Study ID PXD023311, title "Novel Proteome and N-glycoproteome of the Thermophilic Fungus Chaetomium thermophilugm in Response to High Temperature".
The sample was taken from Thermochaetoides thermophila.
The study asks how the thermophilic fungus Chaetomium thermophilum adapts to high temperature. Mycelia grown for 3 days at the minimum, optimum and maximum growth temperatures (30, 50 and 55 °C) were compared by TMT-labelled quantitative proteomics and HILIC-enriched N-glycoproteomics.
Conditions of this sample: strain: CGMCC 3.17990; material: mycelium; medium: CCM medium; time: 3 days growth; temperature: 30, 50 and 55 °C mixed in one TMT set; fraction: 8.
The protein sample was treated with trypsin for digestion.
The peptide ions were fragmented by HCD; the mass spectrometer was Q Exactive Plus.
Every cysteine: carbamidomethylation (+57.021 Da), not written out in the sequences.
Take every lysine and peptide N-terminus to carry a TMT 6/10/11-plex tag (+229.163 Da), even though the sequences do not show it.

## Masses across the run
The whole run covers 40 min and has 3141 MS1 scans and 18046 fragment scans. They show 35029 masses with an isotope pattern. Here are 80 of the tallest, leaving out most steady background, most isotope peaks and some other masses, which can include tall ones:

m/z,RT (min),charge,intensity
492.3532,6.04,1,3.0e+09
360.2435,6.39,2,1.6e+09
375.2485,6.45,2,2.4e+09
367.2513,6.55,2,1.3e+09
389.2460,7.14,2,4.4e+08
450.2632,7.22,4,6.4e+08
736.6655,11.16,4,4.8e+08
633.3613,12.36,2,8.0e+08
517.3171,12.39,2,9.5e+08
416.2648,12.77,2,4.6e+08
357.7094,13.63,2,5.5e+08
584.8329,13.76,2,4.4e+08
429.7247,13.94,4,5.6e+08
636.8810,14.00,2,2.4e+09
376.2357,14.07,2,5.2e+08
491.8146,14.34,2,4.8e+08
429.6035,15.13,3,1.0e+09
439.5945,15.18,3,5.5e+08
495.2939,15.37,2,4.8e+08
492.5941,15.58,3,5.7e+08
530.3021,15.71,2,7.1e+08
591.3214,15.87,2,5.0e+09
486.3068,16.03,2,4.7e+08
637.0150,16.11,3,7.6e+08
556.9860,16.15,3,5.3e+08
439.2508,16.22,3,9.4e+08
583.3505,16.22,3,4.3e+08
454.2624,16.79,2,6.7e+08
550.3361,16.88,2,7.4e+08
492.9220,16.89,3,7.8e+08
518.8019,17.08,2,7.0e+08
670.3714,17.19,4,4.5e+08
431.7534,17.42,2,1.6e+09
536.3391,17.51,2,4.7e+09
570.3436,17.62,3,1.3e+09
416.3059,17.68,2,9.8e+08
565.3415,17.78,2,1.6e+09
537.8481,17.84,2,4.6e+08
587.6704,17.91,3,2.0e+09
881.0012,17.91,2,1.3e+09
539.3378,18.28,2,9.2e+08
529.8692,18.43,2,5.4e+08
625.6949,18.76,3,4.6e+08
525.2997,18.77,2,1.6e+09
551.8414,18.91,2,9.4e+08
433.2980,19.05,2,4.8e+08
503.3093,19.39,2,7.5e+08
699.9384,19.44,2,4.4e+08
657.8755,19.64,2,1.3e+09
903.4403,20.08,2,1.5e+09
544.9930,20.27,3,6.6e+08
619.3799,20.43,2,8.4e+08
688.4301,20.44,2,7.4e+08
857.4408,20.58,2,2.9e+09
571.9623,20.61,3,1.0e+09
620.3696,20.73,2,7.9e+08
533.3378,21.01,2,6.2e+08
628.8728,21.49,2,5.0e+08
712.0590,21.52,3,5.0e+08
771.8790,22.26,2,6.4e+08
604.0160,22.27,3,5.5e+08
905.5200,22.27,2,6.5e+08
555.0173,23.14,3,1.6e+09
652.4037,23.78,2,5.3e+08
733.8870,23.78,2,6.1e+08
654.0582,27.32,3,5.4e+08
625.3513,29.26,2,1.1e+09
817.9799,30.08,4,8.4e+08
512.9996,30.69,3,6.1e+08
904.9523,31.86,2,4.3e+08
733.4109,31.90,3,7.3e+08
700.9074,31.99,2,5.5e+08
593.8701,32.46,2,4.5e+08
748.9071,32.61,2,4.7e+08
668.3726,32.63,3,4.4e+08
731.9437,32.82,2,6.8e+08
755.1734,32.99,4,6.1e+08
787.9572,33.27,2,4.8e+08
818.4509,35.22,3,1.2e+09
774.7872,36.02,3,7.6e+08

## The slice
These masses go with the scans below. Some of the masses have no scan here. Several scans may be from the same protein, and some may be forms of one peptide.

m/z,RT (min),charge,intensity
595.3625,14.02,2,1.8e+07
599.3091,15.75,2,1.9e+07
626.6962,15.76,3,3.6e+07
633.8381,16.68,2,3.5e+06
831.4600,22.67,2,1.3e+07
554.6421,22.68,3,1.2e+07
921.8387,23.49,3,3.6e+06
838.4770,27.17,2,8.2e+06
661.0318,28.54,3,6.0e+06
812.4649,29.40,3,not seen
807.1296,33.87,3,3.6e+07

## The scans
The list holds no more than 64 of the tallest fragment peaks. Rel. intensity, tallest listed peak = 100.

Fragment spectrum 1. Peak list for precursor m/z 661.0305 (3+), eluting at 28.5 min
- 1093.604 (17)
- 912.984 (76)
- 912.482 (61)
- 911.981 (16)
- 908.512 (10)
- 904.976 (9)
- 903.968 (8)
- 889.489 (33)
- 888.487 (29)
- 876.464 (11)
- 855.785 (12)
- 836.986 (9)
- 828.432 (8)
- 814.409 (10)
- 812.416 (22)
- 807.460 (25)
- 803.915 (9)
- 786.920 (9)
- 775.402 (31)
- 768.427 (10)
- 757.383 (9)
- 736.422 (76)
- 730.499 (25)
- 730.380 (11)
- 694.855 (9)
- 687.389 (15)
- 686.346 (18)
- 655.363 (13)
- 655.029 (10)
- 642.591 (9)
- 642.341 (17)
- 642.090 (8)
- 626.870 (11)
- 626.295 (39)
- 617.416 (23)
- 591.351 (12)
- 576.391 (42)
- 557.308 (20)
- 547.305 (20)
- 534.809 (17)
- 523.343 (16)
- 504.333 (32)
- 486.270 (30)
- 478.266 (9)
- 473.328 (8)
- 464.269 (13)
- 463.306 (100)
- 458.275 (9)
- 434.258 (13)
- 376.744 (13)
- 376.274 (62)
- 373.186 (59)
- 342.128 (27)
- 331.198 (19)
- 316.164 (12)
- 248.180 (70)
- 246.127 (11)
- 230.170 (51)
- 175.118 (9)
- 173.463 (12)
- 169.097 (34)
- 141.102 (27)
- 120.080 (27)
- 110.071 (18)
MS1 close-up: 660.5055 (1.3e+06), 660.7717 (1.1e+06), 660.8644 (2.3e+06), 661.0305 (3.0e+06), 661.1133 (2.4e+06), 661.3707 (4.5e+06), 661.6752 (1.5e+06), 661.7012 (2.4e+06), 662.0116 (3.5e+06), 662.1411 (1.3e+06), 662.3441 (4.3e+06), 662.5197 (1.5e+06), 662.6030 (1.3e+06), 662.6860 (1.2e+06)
Peak labels: y1 +K at 376.274, y2 +Q at 504.333, y3 +I at 617.416, y4 +I at 730.499, y7 +PE[Cation:Na]D at 1093.604, y7^2 at 547.305, y11^2 at 768.427, b5 at 775.402, b6 +L at 888.487, precursor-H2O^3 at 655.029, precursor-NH3^3 at 655.363, whole tag at 230.170
Ranking: {"SETDLLPEDIIQK + a sodium ion in place of a proton (+21.982 Da) (site open)": "high, 90%"}
Source protein: Putative actin binding protein (CTHT_0059400, G0SER2, Chaetomium thermophilum)

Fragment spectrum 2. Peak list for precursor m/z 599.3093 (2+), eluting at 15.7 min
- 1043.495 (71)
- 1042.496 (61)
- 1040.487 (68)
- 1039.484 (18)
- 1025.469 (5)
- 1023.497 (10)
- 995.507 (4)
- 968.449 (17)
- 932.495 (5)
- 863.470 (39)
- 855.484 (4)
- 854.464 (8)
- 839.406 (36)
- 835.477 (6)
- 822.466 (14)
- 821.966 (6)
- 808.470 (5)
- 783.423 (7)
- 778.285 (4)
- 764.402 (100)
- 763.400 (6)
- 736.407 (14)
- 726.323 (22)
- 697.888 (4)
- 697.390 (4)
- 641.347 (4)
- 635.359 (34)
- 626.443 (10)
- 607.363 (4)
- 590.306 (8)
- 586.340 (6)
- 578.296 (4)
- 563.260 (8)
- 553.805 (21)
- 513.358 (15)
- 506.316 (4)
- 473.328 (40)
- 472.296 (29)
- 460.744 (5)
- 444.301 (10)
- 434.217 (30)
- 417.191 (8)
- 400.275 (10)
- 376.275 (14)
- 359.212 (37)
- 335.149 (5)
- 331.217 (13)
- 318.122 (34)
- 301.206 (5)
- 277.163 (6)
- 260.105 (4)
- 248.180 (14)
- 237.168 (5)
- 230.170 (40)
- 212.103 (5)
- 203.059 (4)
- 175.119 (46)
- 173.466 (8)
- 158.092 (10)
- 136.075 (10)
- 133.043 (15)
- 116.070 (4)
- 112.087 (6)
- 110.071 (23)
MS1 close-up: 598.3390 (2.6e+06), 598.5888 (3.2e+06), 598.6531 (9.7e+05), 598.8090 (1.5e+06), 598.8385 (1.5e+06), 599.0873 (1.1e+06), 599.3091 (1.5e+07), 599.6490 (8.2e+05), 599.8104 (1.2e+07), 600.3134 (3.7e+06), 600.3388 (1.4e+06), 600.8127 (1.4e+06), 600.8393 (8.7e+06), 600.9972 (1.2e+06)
Peak labels: y1 +R at 175.119, y2 +C at 335.149, y3 +V at 434.217, y4 +E at 563.260, y5 +Y at 726.323, y6 +I at 839.406, b1 +E at 359.212, b2 +I at 472.296, b3 +Y at 635.359, b4 +E at 764.402, b5 +V at 863.470, b6 +C at 1023.497, y1-NH3 at 158.092, y2-NH3 at 318.122, y3-NH3 at 417.191, a1 at 331.217, a2 at 444.301, a3 at 607.363, a4 at 736.407, a5 at 835.477, a6 at 995.507, precursor-H2O^2 at 590.306, internal VC at 260.105, imm R-NH3 at 112.087, imm C(cam) at 133.043, imm Y at 136.075, whole tag at 230.170
Ranking: {"EIYEVCR": "very high, 99%"}
Source protein: aromatic-amino-acid transaminase (CTHT_0057710, G0SCM0, Chaetomium thermophilum)

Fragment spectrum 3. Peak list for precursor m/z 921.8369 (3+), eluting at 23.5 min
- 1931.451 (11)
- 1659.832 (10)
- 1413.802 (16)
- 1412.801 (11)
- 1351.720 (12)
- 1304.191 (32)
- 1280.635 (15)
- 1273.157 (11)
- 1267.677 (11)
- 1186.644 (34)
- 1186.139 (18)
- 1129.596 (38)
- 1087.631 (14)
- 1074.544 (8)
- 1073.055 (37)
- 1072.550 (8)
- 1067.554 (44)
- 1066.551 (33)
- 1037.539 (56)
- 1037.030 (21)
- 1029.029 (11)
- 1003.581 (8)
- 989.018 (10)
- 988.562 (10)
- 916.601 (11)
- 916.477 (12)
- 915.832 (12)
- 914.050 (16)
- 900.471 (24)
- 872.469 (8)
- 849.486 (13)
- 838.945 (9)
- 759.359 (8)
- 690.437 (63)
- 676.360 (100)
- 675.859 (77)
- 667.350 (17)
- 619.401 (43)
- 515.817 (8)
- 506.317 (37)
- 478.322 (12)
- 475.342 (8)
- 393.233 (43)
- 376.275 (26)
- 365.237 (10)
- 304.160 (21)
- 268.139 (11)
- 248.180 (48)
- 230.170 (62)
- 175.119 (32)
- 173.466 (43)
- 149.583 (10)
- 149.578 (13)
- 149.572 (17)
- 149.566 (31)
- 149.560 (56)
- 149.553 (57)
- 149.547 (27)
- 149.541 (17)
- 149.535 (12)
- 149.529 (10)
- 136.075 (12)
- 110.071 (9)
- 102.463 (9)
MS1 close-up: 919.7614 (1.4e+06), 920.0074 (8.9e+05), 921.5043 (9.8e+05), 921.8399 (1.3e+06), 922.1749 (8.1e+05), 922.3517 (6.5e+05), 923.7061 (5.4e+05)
Peak labels: y1 +R at 175.119, y2 +E at 304.160, y6 at 759.359, y9 +PPI at 1066.551, y11 +Q[Deamidated]R at 1351.720, y11^2 at 676.360, y14^2 +PID at 838.945, y18^2 at 989.018, y19^2 +P at 1037.539, y20^2 +A at 1073.055, y21^2 +I at 1129.596, y22^2 +I at 1186.139, b1 +Y at 393.233, b2 +I at 506.317, b3 +I at 619.401, b4 +A at 690.437, b8 at 988.562, b9 +V at 1087.631, b12 +PID at 1412.801, b14^2 +Q[Deamidated]R at 849.486, y11-H2O^2 at 667.350, y14-NH3 at 1659.832, y19-NH3^2 at 1029.029, a1 at 365.237, a2 at 478.322, precursor-H2O^3 at 915.832, imm Y at 136.075, whole tag at 230.170, y22^2 13C at 1186.644, b12 13C at 1413.802
Ranking: {"YIIAPGSGVPIDQ[Deamidated]RPPIPTQEER": "low, 60%", "YIIAPGSGVPIDQRPPIPTQEER with an M+1 precursor": "very low, 30%"}
The 1 Da shift has two readings: isotope or deamidation.
Source protein: Uncharacterized protein (CTHT_0048350, G0SAZ6, Chaetomium thermophilum)

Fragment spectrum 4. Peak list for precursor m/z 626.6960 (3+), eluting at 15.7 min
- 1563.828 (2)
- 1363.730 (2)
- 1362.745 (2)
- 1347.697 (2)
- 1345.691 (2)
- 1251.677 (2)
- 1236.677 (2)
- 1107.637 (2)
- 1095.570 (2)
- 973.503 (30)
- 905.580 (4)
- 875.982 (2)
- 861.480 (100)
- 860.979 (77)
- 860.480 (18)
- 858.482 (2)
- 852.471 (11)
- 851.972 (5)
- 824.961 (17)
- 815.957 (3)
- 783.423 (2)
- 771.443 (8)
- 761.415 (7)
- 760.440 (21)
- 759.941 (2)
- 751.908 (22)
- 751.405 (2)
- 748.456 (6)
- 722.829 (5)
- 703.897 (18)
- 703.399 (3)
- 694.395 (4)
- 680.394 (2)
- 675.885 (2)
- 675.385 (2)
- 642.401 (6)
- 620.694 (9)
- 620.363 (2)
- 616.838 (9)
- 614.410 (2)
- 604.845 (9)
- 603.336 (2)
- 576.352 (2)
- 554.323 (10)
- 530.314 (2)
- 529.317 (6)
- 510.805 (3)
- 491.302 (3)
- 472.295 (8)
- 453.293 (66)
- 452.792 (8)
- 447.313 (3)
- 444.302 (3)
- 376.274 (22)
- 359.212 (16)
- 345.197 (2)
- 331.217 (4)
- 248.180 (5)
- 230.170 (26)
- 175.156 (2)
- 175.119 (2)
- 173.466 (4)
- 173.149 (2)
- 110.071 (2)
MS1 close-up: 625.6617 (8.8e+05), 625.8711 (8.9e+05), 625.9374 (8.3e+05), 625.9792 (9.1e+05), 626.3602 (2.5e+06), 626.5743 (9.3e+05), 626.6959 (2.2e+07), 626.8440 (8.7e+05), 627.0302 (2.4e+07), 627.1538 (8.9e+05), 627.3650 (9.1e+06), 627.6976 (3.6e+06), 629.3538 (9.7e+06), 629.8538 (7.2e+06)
Peak labels: y1 +K at 376.274, y2 +D at 491.302, y4 +GK at 905.580, y4^2 at 453.293, y5^2 +D at 510.805, y6 +S at 1107.637, y6^2 at 554.323, y7 +E at 1236.677, y8^2 +I at 675.385, y9^2 +G at 703.897, y10^2 +L at 760.440, b1 +E at 359.212, b2 +L at 472.295, b3 +G at 529.317, b4 +I at 642.401, b5 +E at 771.443, b6 +S at 858.482, b7 +D at 973.503, b9^2 +GK at 694.395, b10^2 +D at 751.908, a1 at 331.217, a2 at 444.302, a4 at 614.410, precursor-H2O^3 at 620.694, internal DGK at 530.314, whole tag at 230.170, y8^2 13C at 675.885
Ranking: {"ELGIESDGKDK": "very high, 99%"}
Source protein: Lon protease homolog, mitochondrial (PIM1, G0S8D7, Chaetomium thermophilum)

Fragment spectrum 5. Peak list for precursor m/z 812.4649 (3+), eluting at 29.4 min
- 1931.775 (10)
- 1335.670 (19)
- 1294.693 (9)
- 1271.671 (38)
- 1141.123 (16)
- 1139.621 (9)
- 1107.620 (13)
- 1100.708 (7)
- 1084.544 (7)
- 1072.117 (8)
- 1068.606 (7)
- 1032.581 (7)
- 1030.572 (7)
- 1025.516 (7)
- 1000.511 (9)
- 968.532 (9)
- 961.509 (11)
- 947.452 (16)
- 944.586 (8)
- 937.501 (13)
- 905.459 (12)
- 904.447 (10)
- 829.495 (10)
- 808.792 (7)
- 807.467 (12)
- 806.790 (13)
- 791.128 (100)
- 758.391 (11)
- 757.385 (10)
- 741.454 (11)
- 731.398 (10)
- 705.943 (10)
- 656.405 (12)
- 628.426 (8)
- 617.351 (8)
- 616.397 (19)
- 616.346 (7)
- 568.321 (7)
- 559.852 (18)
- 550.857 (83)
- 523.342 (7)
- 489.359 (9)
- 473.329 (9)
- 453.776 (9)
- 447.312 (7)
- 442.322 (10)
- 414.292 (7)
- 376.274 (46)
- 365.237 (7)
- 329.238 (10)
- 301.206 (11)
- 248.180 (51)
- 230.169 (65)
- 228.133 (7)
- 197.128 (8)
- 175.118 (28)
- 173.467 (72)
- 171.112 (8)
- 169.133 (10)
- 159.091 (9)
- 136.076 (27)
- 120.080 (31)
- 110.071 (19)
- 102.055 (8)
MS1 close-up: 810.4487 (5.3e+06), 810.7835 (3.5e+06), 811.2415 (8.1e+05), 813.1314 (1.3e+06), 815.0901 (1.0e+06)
Peak labels: y1 +R at 175.118, y9 at 1025.516, y12 +PNV at 1335.670, b1 +A at 301.206, b2 +I at 414.292, b4 +TI at 628.426, b6 +KD at 1100.708, b6^2 at 550.857, b8^2 +PN at 656.405, b9^2 +V at 705.943, b10^2 +A at 741.454, y9-CH4SO at 961.509, y12-CH4SO at 1271.671, precursor-CH4SO^3 at 791.128, precursor-NH3^3 at 806.790, imm E at 102.055, imm F at 120.080, whole tag at 230.169
Ranking: {"AITIKDPNVAAAITEM[Oxidation]FR": "high, 90%"}
Source protein: Lon protease homolog, mitochondrial (PIM1, G0S8D7, Chaetomium thermophilum)

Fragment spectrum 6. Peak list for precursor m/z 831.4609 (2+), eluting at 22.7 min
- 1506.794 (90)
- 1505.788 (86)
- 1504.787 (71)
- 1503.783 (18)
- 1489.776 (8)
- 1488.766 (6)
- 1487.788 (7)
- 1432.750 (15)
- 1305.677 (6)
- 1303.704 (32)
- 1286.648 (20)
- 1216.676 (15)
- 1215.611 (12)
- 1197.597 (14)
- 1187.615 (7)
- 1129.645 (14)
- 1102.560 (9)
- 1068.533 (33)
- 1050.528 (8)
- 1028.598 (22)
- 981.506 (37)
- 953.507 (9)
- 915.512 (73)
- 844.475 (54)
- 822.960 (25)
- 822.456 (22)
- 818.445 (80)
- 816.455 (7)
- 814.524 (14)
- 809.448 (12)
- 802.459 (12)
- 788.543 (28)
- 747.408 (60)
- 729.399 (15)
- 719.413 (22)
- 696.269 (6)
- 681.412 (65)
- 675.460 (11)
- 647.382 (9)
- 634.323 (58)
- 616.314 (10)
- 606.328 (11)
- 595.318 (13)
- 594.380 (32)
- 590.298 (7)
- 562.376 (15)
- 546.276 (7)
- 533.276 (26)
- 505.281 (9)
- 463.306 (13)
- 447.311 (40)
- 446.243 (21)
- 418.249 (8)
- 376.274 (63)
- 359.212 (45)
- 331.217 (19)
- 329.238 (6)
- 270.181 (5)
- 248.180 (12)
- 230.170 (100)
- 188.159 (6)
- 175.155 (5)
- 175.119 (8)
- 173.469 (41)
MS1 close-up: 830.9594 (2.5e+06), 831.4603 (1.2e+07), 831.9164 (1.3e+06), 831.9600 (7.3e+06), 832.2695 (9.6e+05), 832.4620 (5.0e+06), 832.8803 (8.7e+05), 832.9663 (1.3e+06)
Peak labels: y1 +K at 376.274, y2 +A at 447.311, y3 +F at 594.380, y4 +S at 681.412, y5 +Y at 844.475, y6 +A at 915.512, y7 +I at 1028.598, y8 +T at 1129.645, y9 +S at 1216.676, y10 +S at 1303.704, b1 +E at 359.212, b2 +S at 446.243, b3 +S at 533.276, b4 +T at 634.323, b5 +I at 747.408, b6 +A at 818.445, b7 +Y at 981.506, b8 +S at 1068.533, b9 +F at 1215.611, b10 +A at 1286.648, b4-H2O at 616.314, b5-H2O at 729.399, b8-H2O at 1050.528, b9-H2O at 1197.597, a1 at 331.217, a2 at 418.249, a3 at 505.281, a4 at 606.328, a5 at 719.413, a7 at 953.507, a9 at 1187.615, precursor-H2O^2 at 822.456, whole tag at 230.170, precursor-H2O^2 13C at 822.960
Ranking: {"ESSTIAYSFAK": "very high, 99%"}
Source protein: Lon protease homolog, mitochondrial (PIM1, G0S8D7, Chaetomium thermophilum)

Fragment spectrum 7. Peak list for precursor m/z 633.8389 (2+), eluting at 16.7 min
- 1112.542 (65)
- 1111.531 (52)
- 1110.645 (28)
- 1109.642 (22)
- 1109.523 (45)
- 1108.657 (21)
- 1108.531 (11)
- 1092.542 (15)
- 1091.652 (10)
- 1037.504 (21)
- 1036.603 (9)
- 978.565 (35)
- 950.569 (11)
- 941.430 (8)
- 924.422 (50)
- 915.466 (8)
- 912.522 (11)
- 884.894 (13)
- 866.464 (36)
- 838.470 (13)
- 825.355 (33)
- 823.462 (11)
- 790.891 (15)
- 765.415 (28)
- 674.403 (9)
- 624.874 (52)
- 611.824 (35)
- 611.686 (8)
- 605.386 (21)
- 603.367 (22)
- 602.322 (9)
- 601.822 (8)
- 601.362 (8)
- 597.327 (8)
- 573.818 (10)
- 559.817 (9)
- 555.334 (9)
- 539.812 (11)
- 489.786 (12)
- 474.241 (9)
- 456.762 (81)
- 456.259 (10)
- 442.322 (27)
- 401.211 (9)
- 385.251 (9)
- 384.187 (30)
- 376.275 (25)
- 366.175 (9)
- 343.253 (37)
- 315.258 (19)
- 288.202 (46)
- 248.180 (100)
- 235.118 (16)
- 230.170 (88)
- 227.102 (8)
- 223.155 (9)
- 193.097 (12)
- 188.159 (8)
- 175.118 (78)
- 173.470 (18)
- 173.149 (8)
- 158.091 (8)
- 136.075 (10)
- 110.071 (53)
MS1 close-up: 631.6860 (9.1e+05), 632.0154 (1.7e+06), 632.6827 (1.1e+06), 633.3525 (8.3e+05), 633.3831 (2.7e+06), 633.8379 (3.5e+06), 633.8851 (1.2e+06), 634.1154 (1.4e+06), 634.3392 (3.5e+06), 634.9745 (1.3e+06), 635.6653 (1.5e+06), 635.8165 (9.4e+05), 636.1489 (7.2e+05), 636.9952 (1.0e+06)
Peak labels: y1 +R at 175.118, y3 +PE at 401.211, y6 +YCT at 825.355, y7 +V at 924.422, b1 +L at 343.253, b2 +V at 442.322, b3 +Y at 605.386, b4 +C at 765.415, b5 +T at 866.464, y1-NH3 at 158.091, y3-NH3 at 384.187, a1 at 315.258, a5 at 838.470, imm Y at 136.075, whole tag at 230.170
Ranking: {"LVYCTPER": "very high, 99%"}
Source protein: Glutamate decarboxylase (CTHT_0015750, G0S226, Chaetomium thermophilum)

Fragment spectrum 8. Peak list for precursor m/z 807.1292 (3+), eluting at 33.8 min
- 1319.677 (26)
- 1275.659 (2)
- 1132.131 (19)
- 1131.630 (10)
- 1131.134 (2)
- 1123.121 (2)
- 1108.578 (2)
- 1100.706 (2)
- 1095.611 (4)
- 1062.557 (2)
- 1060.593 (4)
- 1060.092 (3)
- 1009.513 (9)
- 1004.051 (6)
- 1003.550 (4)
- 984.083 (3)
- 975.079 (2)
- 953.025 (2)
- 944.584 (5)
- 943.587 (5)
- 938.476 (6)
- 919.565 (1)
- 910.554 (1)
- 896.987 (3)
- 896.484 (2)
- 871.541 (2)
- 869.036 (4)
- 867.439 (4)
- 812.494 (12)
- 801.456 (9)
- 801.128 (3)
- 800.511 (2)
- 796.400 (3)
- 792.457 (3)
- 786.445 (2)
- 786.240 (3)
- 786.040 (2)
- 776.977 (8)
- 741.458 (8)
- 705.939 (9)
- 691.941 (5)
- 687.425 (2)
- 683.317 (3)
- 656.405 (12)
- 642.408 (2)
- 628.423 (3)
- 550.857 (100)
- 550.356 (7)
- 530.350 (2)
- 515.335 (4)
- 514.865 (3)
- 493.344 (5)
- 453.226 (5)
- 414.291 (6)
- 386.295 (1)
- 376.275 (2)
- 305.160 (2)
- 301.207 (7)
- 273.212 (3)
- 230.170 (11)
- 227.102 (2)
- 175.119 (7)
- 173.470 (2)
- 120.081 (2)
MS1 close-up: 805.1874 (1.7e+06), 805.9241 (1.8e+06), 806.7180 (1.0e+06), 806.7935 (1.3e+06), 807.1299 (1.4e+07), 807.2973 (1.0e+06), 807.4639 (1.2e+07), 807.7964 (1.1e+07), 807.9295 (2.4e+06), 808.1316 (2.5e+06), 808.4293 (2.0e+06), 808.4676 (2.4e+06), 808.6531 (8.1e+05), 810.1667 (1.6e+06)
Relative to scan 5, this peptide measures about 16.01 Da lighter. The peaks in common include that scan's b2, b4, b6, b6^2, b8^2, b9^2, b10^2 and y1. Shifted by that mass: that scan's y9 to 1009.513, y12 to 1319.677.
Peak labels: y1 +R at 175.119, y3 +MF at 453.226, y5 +TE at 683.317, y6 +I at 796.400, y7 +A at 867.439, y8 +A at 938.476, y9 +A at 1009.513, y10 +V at 1108.578, y12 +PN at 1319.677, y14^2 +KD at 896.484, y15^2 +I at 953.025, y16^2 +T at 1003.550, y17^2 +I at 1060.092, b1 +A at 301.207, b2 +I at 414.291, b3 +T at 515.335, b4 +I at 628.423, b5^2 +K at 493.344, b6 +D at 1100.706, b6^2 at 550.857, b8^2 +PN at 656.405, b9^2 +V at 705.939, b10^2 +A at 741.458, b11^2 +A at 776.977, b12^2 +A at 812.494, b13^2 +I at 869.036, b14^2 +T at 919.565, b15^2 +E at 984.083, y2-NH3 at 305.160, b14-H2O^2 at 910.554, b15-H2O^2 at 975.079, a1 at 273.212, a2 at 386.295, precursor-H2O^3 at 801.128, precursor-NH3^3 at 801.456, internal TIKD at 687.425, imm F at 120.081, whole tag at 230.170, y14^2 13C at 896.987, y16^2 13C at 1004.051, y17^2 13C at 1060.593
Ranking: {"AITIKDPNVAAAITEMFR": "very high, 99%"}
Source protein: Lon protease homolog, mitochondrial (PIM1, G0S8D7, Chaetomium thermophilum)

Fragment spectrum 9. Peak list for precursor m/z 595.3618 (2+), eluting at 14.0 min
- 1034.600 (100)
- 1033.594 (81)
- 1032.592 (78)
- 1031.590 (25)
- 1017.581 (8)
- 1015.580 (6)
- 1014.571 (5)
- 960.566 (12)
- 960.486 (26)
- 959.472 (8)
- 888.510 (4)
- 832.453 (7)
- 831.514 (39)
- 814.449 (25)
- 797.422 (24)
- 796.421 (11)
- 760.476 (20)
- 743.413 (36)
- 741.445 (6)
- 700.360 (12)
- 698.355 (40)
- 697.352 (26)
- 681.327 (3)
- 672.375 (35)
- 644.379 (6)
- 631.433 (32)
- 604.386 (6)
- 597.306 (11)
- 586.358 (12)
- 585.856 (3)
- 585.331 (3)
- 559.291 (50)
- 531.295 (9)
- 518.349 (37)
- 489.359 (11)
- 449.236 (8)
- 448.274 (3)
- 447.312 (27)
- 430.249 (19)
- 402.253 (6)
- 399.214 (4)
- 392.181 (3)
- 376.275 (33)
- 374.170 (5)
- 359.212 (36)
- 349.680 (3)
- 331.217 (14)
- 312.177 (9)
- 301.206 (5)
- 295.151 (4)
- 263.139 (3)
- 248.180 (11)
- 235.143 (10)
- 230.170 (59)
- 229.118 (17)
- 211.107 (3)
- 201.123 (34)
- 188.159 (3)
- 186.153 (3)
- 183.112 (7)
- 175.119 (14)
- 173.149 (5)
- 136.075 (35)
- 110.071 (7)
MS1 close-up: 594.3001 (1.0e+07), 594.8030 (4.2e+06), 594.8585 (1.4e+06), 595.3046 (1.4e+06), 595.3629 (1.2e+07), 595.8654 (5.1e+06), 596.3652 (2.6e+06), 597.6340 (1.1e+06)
Peak labels: y1 +K at 376.275, y2 +A at 447.312, y3 +A at 518.349, y4 +L at 631.433, y5 +E at 760.476, y6 +A at 831.514, b1 +E at 359.212, b2 +A at 430.249, b3 +E at 559.291, b4 +L at 672.375, b5 +A at 743.413, b6 +A at 814.449, a1 at 331.217, a2 at 402.253, a3 at 531.295, a4 at 644.379, precursor-H2O^2 at 586.358, whole tag at 230.170
Ranking: {"EAELAAK": "high, 95%"}
Source protein: Uncharacterized protein (CTHT_0048350, G0SAZ6, Chaetomium thermophilum)

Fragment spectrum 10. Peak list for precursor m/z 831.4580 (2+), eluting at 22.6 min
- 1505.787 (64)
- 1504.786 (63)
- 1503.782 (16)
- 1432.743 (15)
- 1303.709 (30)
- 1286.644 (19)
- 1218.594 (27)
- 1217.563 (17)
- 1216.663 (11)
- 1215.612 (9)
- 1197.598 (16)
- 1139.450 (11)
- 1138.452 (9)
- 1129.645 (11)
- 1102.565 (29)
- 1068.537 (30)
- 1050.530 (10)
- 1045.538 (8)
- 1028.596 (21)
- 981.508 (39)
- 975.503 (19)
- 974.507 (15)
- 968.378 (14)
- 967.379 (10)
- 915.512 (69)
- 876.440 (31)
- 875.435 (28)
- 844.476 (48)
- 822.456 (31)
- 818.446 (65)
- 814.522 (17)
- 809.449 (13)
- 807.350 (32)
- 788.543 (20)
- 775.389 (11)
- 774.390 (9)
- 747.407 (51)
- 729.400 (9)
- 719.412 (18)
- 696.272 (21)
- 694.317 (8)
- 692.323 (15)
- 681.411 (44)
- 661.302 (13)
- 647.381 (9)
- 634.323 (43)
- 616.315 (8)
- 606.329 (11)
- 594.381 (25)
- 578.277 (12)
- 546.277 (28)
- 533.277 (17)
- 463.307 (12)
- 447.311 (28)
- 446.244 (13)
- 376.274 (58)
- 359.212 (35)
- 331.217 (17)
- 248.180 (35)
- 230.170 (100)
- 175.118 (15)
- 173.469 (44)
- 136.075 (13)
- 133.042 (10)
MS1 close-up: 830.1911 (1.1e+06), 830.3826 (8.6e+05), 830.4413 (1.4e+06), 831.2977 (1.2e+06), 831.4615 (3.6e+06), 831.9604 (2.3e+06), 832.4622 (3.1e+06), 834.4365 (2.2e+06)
The same precursor as scan 6 and at about the same time. Shared peaks include that scan's y2, y3, y4, y5, y6, y7, y8 and y10.
Peak labels: y1 +K at 376.274, y2 +A at 447.311, y3 +F at 594.381, y4 +S at 681.411, y5 +Y at 844.476, y6 +A at 915.512, y7 +I at 1028.596, y8 +T at 1129.645, y10 +SS at 1303.709, b1 +E at 359.212, b2 +S at 446.244, b3 +S at 533.277, b4 +T at 634.323, b5 +I at 747.407, b6 +A at 818.446, b7 +Y at 981.508, b8 +S at 1068.537, b9 +F at 1215.612, b10 +A at 1286.644, b4-H2O at 616.315, b5-H2O at 729.400, b8-H2O at 1050.530, b9-H2O at 1197.598, a1 at 331.217, a4 at 606.329, a5 at 719.412, precursor-H2O^2 at 822.456, imm Y at 136.075, whole tag at 230.170
Ranking: {"ESSTIAYSFAK": "very high, 99%"}
Source protein: Lon protease homolog, mitochondrial (PIM1, G0S8D7, Chaetomium thermophilum)

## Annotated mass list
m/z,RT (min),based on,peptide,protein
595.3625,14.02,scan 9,EAELAAK,Uncharacterized protein (G0SAZ6)
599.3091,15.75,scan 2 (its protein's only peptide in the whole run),EIYEVCR,aromatic-amino-acid transaminase (G0SCM0) (rests on one peptide)
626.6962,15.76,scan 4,ELGIESDGKDK,PIM1
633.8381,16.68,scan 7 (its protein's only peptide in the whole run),LVYCTPER,Glutamate decarboxylase (G0S226) (rests on one peptide)
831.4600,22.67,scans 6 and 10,ESSTIAYSFAK,PIM1
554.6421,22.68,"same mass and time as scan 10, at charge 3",ESSTIAYSFAK,PIM1
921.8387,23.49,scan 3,YIIAPGSGVPIDQ[Deamidated]RPPIPTQEER (uncertain),Uncharacterized protein (G0SAZ6)
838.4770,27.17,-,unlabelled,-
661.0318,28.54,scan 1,"SETDLLPEDIIQK and a sodium ion in place of a proton (+21.982 Da), position not fixed by the fragments",Putative actin binding protein (G0SER2)
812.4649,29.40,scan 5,AITIKDPNVAAAITEM[Oxidation]FR,PIM1
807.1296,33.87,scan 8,AITIKDPNVAAAITEMFR,PIM1

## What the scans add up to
- Scans 3 and 9: 2 peptides of Uncharacterized protein (CTHT_0048350, G0SAZ6, Chaetomium thermophilum). These scans cover residues 92-114 and 174-180 of its 183 residues.
- Scans 4, 5, 6, 8 and 10: 3 peptides of Lon protease homolog, mitochondrial (PIM1, G0S8D7, Chaetomium thermophilum). These scans cover residues 199-216, 489-499 and 964-974 of its 1143 residues.